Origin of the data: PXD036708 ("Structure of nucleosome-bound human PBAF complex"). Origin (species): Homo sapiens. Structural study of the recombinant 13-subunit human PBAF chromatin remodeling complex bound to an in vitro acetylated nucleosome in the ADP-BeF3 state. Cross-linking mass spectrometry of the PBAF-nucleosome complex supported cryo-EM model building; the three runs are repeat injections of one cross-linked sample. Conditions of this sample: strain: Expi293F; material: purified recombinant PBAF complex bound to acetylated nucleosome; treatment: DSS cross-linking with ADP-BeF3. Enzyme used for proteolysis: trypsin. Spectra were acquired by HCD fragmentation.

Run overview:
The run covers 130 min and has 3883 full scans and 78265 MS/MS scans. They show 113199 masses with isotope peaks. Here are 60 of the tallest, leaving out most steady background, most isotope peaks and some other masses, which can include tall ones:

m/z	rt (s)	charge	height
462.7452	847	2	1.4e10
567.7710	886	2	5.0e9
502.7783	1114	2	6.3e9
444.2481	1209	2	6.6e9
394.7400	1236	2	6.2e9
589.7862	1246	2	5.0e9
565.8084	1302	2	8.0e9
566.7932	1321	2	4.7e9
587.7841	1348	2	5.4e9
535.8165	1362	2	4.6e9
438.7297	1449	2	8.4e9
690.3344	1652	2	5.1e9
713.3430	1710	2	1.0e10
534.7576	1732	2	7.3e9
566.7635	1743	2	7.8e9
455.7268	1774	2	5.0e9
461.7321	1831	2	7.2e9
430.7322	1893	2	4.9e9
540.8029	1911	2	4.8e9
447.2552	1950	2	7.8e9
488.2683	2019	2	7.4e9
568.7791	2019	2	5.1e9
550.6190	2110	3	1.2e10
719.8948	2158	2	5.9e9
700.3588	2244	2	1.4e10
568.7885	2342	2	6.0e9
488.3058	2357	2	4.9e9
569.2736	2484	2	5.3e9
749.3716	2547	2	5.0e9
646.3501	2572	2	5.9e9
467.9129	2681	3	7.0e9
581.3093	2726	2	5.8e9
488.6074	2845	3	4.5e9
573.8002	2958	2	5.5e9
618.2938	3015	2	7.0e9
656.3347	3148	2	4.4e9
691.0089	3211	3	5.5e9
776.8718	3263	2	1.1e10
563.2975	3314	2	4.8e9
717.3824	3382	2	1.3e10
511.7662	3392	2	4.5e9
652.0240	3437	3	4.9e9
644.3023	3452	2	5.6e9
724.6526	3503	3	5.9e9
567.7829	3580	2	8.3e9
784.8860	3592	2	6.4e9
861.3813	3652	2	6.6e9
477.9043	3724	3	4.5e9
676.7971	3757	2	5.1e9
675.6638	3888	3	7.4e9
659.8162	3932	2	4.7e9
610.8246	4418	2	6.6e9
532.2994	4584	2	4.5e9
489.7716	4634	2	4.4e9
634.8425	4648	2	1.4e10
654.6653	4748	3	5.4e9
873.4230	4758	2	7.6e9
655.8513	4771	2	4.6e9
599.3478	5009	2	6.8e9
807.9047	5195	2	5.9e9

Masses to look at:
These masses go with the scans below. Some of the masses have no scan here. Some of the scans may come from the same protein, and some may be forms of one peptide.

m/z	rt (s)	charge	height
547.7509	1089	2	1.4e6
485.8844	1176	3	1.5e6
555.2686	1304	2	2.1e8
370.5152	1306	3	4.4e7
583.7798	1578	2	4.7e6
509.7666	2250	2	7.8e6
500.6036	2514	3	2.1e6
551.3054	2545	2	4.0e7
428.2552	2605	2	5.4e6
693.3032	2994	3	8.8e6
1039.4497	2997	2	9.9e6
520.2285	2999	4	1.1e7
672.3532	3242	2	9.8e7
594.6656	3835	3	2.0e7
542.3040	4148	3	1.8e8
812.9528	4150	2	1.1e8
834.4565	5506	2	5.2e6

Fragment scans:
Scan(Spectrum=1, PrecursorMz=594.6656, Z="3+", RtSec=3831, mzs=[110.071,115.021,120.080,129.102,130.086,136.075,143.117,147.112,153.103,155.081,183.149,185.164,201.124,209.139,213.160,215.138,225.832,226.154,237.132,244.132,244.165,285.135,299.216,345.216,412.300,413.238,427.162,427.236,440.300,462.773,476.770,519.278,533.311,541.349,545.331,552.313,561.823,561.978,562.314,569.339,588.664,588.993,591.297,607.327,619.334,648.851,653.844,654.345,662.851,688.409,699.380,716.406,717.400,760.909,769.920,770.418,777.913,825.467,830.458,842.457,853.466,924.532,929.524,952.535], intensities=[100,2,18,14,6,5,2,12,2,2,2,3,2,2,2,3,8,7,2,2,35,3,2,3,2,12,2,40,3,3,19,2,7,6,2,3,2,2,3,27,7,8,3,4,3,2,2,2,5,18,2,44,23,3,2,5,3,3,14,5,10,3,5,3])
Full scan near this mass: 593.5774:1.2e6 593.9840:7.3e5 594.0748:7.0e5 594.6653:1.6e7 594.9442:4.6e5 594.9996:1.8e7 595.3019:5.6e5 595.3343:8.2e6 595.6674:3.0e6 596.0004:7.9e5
Peptide: RGIIEFHVIGN(+0.98)SLTPK
Reliability: 95%
From: Histone acetyltransferase KAT2A (KAT2A, Q92830)
Fragment annotation: 110.071 = immonium H, 120.080 = immonium F, 129.102 = y(1)-H2O, 130.086 = y(1)-NH3, 147.112 = y(1), 185.164 = int(VI-CO), 201.124 = int(SL), 209.139 = int(HV-CO), 213.160 = int(VI), 215.138 = int(LT), 226.154 = y(2)-H2O, 237.132 = int(HV), 244.165 = y(2), 285.135 = int(FH), 299.216 = a(3), 345.216 = y(3), 412.300 = a(4), 413.238 = int(GIIE), 427.236 = b(7)++, 440.300 = b(4), 476.770 = b(8)++, 533.311 = b(9)++, 545.331 = y(5), 552.313 = b(5)-NH3, 561.823 = b(10)++, 569.339 = b(5), 588.664 = p-H2O+++, 588.993 = p-NH3+++, 607.327 = y(11)++, 619.334 = b(11)++, 653.844 = b(12)-H2O++, 654.345 = b(12)-NH3++, 662.851 = b(12)++, 688.409 = a(6), 699.380 = b(6)-NH3, 716.406 = b(6), 760.909 = b(14)-H2O++, 769.920 = b(14)++, 825.467 = a(7), 830.458 = y(8), 853.466 = b(7), 924.532 = a(8), 929.524 = y(9), 952.535 = b(8)

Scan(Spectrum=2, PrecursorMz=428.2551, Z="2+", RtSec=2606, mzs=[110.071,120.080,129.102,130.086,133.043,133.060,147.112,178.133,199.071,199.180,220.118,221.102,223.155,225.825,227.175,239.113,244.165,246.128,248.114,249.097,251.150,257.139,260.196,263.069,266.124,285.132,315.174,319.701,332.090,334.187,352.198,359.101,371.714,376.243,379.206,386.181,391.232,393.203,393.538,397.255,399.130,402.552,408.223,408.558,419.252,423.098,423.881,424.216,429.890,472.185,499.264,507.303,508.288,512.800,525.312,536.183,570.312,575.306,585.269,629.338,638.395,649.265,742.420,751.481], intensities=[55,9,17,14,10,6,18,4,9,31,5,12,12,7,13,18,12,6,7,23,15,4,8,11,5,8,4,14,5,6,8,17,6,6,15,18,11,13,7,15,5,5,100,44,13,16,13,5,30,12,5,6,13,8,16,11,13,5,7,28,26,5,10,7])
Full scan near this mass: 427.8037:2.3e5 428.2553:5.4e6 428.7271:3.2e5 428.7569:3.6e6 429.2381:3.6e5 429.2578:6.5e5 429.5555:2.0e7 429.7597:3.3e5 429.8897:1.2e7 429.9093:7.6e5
Peptide: ILTHFPK
Reliability: 95%
From: Histone acetyltransferase KAT2A (KAT2A, Q92830) (or a close relative)
Fragment annotation: 110.071 = immonium H, 120.080 = immonium F, 129.102 = y(1)-H2O, 130.086 = y(1)-NH3, 147.112 = y(1), 199.180 = a(2), 227.175 = b(2), 244.165 = y(2), 315.174 = y(5)++, 334.187 = int(LTH-H2O), 352.198 = int(LTH), 371.714 = y(6)++, 386.181 = int(THF), 391.232 = y(3), 419.252 = p-H2O++, 499.264 = int(LTHF), 629.338 = y(5), 742.420 = y(6)

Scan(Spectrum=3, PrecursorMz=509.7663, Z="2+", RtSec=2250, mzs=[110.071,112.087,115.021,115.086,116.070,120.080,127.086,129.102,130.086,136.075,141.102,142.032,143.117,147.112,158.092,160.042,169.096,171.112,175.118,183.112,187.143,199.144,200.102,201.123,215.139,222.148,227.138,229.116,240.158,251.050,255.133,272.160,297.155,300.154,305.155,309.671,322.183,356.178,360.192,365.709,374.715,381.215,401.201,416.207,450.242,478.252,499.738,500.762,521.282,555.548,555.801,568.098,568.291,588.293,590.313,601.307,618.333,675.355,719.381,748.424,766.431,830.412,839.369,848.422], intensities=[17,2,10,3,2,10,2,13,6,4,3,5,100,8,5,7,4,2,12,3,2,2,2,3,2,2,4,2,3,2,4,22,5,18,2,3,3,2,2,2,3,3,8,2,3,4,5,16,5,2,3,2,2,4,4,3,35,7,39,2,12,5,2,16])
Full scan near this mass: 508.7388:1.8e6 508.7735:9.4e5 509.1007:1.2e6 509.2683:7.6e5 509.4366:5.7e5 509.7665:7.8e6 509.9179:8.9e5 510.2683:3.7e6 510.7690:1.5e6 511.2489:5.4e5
Peptide: (+57.02)-LETPAQFR
Reliability: 85%
Other possibilities: another sequence or form - 15%
From: Histone acetyltransferase KAT2A (KAT2A, Q92830)
Fragment annotation: 112.087 = immonium R-NH3, 120.080 = immonium F, 141.102 = int(PA-CO), 143.117 = a(1), 158.092 = y(1)-NH3, 169.096 = int(PA), 171.112 = b(1), 175.118 = y(1), 200.102 = int(AQ), 272.160 = a(2), 297.155 = int(PAQ), 300.154 = b(2), 309.671 = y(5)++, 322.183 = y(2), 360.192 = y(6)++, 401.201 = b(3), 450.242 = y(3), 500.762 = p-H2O++, 521.282 = y(4), 601.307 = y(5)-NH3, 618.333 = y(5), 719.381 = y(6), 830.412 = y(7)-H2O, 848.422 = y(7)

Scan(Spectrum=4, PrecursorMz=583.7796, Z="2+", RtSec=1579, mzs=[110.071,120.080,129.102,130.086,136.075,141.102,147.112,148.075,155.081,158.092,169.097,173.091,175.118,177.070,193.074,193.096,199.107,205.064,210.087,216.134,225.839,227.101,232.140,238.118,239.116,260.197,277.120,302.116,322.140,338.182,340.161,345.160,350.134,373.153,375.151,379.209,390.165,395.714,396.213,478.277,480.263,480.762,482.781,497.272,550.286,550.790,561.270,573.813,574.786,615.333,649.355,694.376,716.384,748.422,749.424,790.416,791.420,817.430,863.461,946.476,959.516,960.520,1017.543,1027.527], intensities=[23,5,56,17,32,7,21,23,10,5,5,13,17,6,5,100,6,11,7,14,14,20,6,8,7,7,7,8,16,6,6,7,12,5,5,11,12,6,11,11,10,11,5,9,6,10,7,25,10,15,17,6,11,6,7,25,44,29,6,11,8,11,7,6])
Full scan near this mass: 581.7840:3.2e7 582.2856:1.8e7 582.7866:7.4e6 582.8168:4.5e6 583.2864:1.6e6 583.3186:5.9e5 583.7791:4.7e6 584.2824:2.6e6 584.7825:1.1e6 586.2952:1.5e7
Peptide: (+57.02)-YETTHVFGR
Reliability: 85%
Other possibilities: another sequence or form - 15%
From: Histone acetyltransferase KAT2A (KAT2A, Q92830)
Fragment annotation: 110.071 = immonium H, 120.080 = immonium F, 136.075 = immonium Y, 158.092 = y(1)-NH3, 175.118 = y(1), 193.096 = a(1), 232.140 = y(2), 322.140 = a(2), 338.182 = int(THV), 340.161 = int(TTH), 350.134 = b(2), 379.209 = y(3), 478.277 = y(4), 574.786 = p-H2O++, 615.333 = y(5), 716.384 = y(6), 817.430 = y(7), 946.476 = y(8)

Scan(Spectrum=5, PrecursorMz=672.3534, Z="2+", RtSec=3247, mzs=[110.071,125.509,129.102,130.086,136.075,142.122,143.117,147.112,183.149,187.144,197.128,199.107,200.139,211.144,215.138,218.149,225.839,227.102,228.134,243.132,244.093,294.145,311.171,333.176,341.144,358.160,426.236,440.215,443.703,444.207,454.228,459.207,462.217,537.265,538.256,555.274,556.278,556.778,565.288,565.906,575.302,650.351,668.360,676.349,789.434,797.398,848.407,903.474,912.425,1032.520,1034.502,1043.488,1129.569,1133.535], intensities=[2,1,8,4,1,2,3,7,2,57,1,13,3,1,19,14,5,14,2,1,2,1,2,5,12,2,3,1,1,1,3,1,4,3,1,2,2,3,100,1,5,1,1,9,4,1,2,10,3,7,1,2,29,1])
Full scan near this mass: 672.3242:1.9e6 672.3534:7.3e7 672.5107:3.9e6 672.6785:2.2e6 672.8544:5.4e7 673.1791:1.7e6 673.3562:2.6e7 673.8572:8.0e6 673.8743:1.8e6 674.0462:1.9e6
Peptide: TLPENLTLEDAK
Reliability: 99%
From: Histone acetyltransferase KAT2A (KAT2A, Q92830)
Fragment annotation: 129.102 = y(1)-H2O, 130.086 = y(1)-NH3, 147.112 = y(1), 183.149 = int(LP-CO), 187.144 = a(2), 197.128 = b(2)-H2O, 199.107 = int(PE-CO), 200.139 = y(2)-H2O, 211.144 = int(LP), 215.138 = b(2), 218.149 = y(2), 227.102 = int(PE), 228.134 = int(NL), 243.132 = int(LE), 244.093 = int(EN), 333.176 = y(3), 341.144 = int(PEN), 358.160 = int(LED), 444.207 = y(4)-H2O, 454.228 = int(LPEN), 459.207 = int(TLED), 462.217 = y(4), 537.265 = b(5)-H2O, 555.274 = b(5), 556.278 = y(10)-H2O++, 556.778 = y(10)-NH3++, 565.288 = y(10)++, 575.302 = y(5), 650.351 = b(6)-H2O, 668.360 = b(6), 676.349 = y(6), 789.434 = y(7), 903.474 = y(8), 1032.520 = y(9), 1129.569 = y(10)

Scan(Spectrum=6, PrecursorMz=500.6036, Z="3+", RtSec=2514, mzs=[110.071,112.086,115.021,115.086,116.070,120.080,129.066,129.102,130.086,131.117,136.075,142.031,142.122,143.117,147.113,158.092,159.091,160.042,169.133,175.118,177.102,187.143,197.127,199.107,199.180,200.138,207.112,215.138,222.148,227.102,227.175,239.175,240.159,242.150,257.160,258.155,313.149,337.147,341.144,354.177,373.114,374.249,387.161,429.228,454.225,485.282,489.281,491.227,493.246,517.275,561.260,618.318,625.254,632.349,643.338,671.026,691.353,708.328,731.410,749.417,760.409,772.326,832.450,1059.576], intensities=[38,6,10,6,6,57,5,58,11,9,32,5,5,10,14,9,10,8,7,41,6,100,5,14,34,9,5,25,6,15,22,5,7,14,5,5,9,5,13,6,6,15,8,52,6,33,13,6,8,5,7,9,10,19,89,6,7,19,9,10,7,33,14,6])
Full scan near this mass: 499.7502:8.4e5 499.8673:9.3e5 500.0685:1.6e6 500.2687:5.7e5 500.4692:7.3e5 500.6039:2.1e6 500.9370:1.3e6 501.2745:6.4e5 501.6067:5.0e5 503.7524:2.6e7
Compared with scan 5, the neutral mass is about 156.10 Da heavier. Shared peaks include that scan's b(2). Moved by the same mass: scan 5's y(2) to 374.249 (y(3) here), y(3) to 489.281 (y(4) here), y(4) to 618.318 (y(5) here), y(6) to 832.450 (y(7) here), y(8) to 1059.576 (y(9) here).
Peptide: TLPENLTLEDAKR
Reliability: 99%
From: Histone acetyltransferase KAT2A (KAT2A, Q92830)
Fragment annotation: 112.086 = immonium R-NH3, 158.092 = y(1)-NH3, 175.118 = y(1), 187.143 = a(2), 197.127 = b(2)-H2O, 215.138 = b(2), 341.144 = int(PEN), 374.249 = y(3), 429.228 = y(11)+++, 454.225 = int(LPEN), 489.281 = y(4), 618.318 = y(5), 643.338 = y(11)++, 832.450 = y(7), 1059.576 = y(9)

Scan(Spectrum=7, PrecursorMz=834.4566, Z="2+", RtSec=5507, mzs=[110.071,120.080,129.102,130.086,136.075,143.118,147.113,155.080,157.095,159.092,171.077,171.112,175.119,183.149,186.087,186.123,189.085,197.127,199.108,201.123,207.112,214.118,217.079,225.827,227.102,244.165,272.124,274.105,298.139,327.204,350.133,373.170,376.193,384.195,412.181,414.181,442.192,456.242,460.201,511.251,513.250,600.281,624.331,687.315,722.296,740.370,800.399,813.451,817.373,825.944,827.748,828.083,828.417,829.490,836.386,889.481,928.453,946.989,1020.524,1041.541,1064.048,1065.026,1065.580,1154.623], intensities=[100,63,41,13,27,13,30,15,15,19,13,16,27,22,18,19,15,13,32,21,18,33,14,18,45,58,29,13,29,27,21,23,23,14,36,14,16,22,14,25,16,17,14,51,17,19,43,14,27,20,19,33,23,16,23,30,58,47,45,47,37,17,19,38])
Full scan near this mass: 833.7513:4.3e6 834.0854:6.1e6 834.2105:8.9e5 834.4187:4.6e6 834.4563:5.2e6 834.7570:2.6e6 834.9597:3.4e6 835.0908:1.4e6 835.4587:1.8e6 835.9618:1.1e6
Peptide: (+43.01)-GIIEFHVIGNSLTPK
Reliability: 40%
Other possibilities: another sequence or form - 60%
From: Histone acetyltransferase KAT2A (KAT2A, Q92830), if the peptide is right
Fragment annotation: 110.071 = immonium H, 120.080 = immonium F, 129.102 = y(1)-H2O, 130.086 = y(1)-NH3, 147.113 = y(1), 186.123 = a(2), 214.118 = b(2), 244.165 = y(2), 327.204 = b(3), 456.242 = b(4), 740.370 = b(6), 825.944 = p-NH3++

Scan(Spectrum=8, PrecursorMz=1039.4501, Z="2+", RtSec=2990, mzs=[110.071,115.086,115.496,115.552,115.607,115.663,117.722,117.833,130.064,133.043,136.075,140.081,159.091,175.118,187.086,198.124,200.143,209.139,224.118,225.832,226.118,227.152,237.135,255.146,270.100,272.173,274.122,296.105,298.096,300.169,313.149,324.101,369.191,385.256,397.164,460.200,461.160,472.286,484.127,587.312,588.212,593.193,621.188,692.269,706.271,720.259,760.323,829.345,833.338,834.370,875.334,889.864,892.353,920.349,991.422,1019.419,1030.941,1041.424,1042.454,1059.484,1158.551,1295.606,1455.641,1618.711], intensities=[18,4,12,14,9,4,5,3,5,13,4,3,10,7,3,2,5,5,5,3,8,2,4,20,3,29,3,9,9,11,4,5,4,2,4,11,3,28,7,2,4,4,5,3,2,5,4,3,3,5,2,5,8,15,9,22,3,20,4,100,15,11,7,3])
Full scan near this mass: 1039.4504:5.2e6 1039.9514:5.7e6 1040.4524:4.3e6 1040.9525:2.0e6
Peptide: WLC(+57.02)YC(+57.02)HVPQSC(+57.02)DSLPR
Reliability: 99%
From: Histone acetyltransferase KAT2A (KAT2A, Q92830)
Fragment annotation: 110.071 = immonium H, 133.043 = immonium C(cam), 136.075 = immonium Y, 159.091 = immonium W, 175.118 = y(1), 198.124 = int(PQ-CO), 209.139 = int(HV-CO), 226.118 = int(PQ), 237.135 = int(HV), 255.146 = y(2)-NH3, 270.100 = int(C(+57.02)H-CO), 272.173 = y(2), 274.122 = int(LC(+57.02)), 296.105 = int(C(+57.02)Y-CO), 298.096 = int(C(+57.02)H), 300.169 = b(2), 313.149 = int(PQS), 324.101 = int(C(+57.02)Y), 385.256 = y(3), 397.164 = int(C(+57.02)HV), 460.200 = b(3), 461.160 = int(YC(+57.02)H), 472.286 = y(4), 484.127 = int(C(+57.02)YC(+57.02)), 587.312 = y(5), 621.188 = int(C(+57.02)YC(+57.02)H), 834.370 = y(7), 889.864 = y(14)++, 892.353 = a(6), 920.349 = b(6), 991.422 = a(7), 1019.419 = b(7), 1030.941 = p-NH3++, 1042.454 = y(9)-NH3, 1059.484 = y(9), 1158.551 = y(10), 1295.606 = y(11), 1455.641 = y(12), 1618.711 = y(13)

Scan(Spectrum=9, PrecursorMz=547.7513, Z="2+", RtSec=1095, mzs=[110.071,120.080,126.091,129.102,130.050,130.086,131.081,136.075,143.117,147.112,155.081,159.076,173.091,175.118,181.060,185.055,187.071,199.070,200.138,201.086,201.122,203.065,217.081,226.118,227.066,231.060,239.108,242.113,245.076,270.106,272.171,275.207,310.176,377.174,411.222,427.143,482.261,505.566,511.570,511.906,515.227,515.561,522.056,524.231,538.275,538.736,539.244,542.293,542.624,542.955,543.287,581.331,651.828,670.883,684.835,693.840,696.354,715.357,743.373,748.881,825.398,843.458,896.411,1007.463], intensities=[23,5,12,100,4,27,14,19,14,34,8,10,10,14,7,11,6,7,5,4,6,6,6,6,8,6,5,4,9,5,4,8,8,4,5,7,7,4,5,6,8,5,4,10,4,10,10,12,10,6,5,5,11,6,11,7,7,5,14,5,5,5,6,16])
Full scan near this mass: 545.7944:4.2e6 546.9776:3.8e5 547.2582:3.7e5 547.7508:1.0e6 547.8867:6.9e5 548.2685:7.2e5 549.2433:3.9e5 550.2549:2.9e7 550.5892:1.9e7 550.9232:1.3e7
Peptide: SQ(-17.03)AEDVATYK
Reliability: 70%
Other possibilities: another sequence or form - 30%
From: Histone acetyltransferase KAT2A (KAT2A, Q92830), if the peptide is right
Fragment annotation: 129.102 = y(1)-H2O, 130.086 = y(1)-NH3, 136.075 = immonium Y, 147.112 = y(1), 181.060 = b(2)-H2O, 199.070 = b(2), 242.113 = a(3), 270.106 = b(3), 310.176 = y(2), 411.222 = y(3), 427.143 = int(Q(-17.03)AED), 482.261 = y(4), 539.244 = p-NH3++, 581.331 = y(5), 696.354 = y(6), 825.398 = y(7), 1007.463 = y(9)

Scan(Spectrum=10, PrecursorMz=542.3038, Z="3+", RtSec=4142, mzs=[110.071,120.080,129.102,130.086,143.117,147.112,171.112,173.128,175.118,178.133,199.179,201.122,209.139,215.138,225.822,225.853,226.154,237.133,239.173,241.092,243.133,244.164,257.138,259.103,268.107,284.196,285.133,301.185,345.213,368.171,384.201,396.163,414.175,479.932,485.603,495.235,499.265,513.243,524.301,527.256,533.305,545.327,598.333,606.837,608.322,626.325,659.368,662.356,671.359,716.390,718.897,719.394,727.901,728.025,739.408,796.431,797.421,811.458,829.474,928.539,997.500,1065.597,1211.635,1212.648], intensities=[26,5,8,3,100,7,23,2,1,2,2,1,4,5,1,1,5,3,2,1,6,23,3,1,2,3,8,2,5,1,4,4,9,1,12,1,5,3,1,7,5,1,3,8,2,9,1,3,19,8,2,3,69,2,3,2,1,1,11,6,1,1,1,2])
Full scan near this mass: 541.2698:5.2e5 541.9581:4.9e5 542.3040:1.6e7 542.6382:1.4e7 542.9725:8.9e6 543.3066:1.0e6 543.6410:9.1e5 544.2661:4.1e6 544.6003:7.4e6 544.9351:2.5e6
Compared with scan 1, this peptide measures about 157.09 Da lighter. Recurring here: that scan's y(1), y(2), y(3) and y(5).
Peptide: GIIEFHVIGNSLTPK
Reliability: 99%
From: Histone acetyltransferase KAT2A (KAT2A, Q92830)
Fragment annotation: 110.071 = immonium H, 120.080 = immonium F, 129.102 = y(1)-H2O, 130.086 = y(1)-NH3, 143.117 = a(2), 147.112 = y(1), 171.112 = b(2), 173.128 = int(SL-CO), 201.122 = int(SL), 209.139 = int(HV-CO), 215.138 = int(LT), 226.154 = y(2)-H2O, 237.133 = int(HV), 241.092 = int(GNS-H2O), 243.133 = int(IE), 244.164 = y(2), 257.138 = int(FH-CO), 259.103 = int(GNS), 284.196 = b(3), 285.133 = int(FH), 345.213 = y(3), 384.201 = int(FHV), 396.163 = int(EFH-H2O), 414.175 = int(EFH), 485.603 = y(13)+++, 513.243 = int(EFHV), 524.301 = y(10)-H2O++, 527.256 = int(IEFH), 533.305 = y(10)++, 545.327 = y(5), 606.837 = y(11)++, 659.368 = y(6), 662.356 = y(12)-H2O++, 671.359 = y(12)++, 716.390 = y(7), 718.897 = y(13)-H2O++, 719.394 = y(13)-NH3++, 727.901 = y(13)++, 796.431 = b(7), 811.458 = y(8)-H2O, 829.474 = y(8), 928.539 = y(9), 1065.597 = y(10)

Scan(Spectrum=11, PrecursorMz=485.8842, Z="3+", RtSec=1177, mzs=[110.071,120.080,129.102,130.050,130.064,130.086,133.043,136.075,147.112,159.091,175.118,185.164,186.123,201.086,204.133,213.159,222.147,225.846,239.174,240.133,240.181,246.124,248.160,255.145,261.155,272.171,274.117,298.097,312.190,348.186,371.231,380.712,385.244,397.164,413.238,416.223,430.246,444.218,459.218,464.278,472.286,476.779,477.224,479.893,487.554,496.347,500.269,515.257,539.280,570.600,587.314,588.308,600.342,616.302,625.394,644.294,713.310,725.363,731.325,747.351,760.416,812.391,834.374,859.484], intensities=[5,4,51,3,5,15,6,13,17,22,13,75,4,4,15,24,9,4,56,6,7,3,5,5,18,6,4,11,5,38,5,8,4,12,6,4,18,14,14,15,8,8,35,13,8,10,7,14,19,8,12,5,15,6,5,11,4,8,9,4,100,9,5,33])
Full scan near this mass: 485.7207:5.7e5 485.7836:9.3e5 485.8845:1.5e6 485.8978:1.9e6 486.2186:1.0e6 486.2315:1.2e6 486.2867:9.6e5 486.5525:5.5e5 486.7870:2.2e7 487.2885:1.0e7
Relative to scan 8, the neutral mass is about 622.25 Da lighter. Recurring here: scan 8's y(1), y(2), y(4), y(5) and y(7). Moved by the same mass: scan 8's b(6) to 298.097 (b(2) here), b(7) to 397.164 (b(3) here).
Peptide: C(+57.02)HVPQSC(+57.02)DSLPR
Reliability: 90%
From: Histone acetyltransferase KAT2A (KAT2A, Q92830)
Fragment annotation: 110.071 = immonium H, 133.043 = a(1), 175.118 = y(1), 255.145 = y(2)-NH3, 272.171 = y(2), 298.097 = b(2), 397.164 = b(3), 472.286 = y(4), 587.314 = y(5), 747.351 = y(6), 834.374 = y(7)

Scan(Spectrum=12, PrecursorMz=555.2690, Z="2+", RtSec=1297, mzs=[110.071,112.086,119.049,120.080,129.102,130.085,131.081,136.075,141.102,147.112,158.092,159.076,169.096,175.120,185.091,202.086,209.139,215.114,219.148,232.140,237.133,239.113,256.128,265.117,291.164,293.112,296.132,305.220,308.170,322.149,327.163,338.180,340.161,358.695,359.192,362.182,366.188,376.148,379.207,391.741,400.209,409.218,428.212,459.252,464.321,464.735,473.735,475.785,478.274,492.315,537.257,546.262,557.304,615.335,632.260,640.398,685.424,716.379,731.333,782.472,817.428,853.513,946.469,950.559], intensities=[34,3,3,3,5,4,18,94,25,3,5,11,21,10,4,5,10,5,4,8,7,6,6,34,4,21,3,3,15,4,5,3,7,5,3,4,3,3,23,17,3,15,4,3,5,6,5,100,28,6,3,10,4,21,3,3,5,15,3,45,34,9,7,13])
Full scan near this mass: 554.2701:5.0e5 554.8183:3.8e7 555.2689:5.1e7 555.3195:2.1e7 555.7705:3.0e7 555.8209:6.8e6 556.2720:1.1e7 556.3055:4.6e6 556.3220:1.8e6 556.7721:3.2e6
Compared with scan 4, this peptide measures about 57.02 Da lighter. The peaks in common include that scan's y(1), y(2), y(3), y(4), y(5), y(6), y(7) and y(8). Moved by the same mass: that scan's b(2) to 293.112.
Peptide: YETTHVFGR
Reliability: 99%
From: Histone acetyltransferase KAT2A (KAT2A, Q92830)
Fragment annotation: 110.071 = immonium H, 112.086 = immonium R-NH3, 120.080 = immonium F, 136.075 = immonium Y, 158.092 = y(1)-NH3, 175.120 = y(1), 209.139 = int(HV-CO), 215.114 = y(2)-NH3, 232.140 = y(2), 237.133 = int(HV), 239.113 = int(TH), 265.117 = a(2), 293.112 = b(2), 308.170 = y(5)++, 322.149 = int(TTH-H2O), 338.180 = int(THV), 340.161 = int(TTH), 358.695 = y(6)++, 362.182 = y(3)-NH3, 376.148 = b(3)-H2O, 379.207 = y(3), 400.209 = y(7)-H2O++, 409.218 = y(7)++, 464.735 = y(8)-H2O++, 473.735 = y(8)++, 478.274 = y(4), 546.262 = p-H2O++, 615.335 = y(5), 632.260 = b(5), 716.379 = y(6), 731.333 = b(6), 817.428 = y(7), 946.469 = y(8)

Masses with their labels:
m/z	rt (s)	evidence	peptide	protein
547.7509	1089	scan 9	SQ(-17.03)AEDVATYK (uncertain)	KAT2A, if the peptide is right
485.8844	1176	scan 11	C(+57.02)HVPQSC(+57.02)DSLPR	KAT2A
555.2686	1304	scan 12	YETTHVFGR	KAT2A
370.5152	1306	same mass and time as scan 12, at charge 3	YETTHVFGR	KAT2A
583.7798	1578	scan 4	(+57.02)-YETTHVFGR	KAT2A
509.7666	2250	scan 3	(+57.02)-LETPAQFR	KAT2A
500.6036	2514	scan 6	TLPENLTLEDAKR	KAT2A
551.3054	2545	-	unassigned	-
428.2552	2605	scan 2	ILTHFPK	KAT2A (or a close relative)
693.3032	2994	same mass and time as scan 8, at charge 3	WLC(+57.02)YC(+57.02)HVPQSC(+57.02)DSLPR	KAT2A
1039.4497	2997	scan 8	WLC(+57.02)YC(+57.02)HVPQSC(+57.02)DSLPR	KAT2A
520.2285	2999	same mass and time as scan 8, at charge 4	WLC(+57.02)YC(+57.02)HVPQSC(+57.02)DSLPR	KAT2A
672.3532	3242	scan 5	TLPENLTLEDAK	KAT2A
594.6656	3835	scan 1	RGIIEFHVIGN(+0.98)SLTPK	KAT2A
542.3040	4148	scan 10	GIIEFHVIGNSLTPK	KAT2A
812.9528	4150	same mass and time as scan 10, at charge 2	GIIEFHVIGNSLTPK	KAT2A
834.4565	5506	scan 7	(+43.01)-GIIEFHVIGNSLTPK (only a guess)	KAT2A, if the peptide is right

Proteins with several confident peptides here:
- Scans 1, 2, 3, 4, 5, 6, 8, 10, 11 and 12: 9 peptides of Histone acetyltransferase KAT2A (KAT2A, Q92830). These scans cover residues 270-277, 295-319, 352-358, 435-447 and 496-511 of its 837 residues. 1 of the peptides could also come from a close relative. Scans 7 and 9 may belong here too.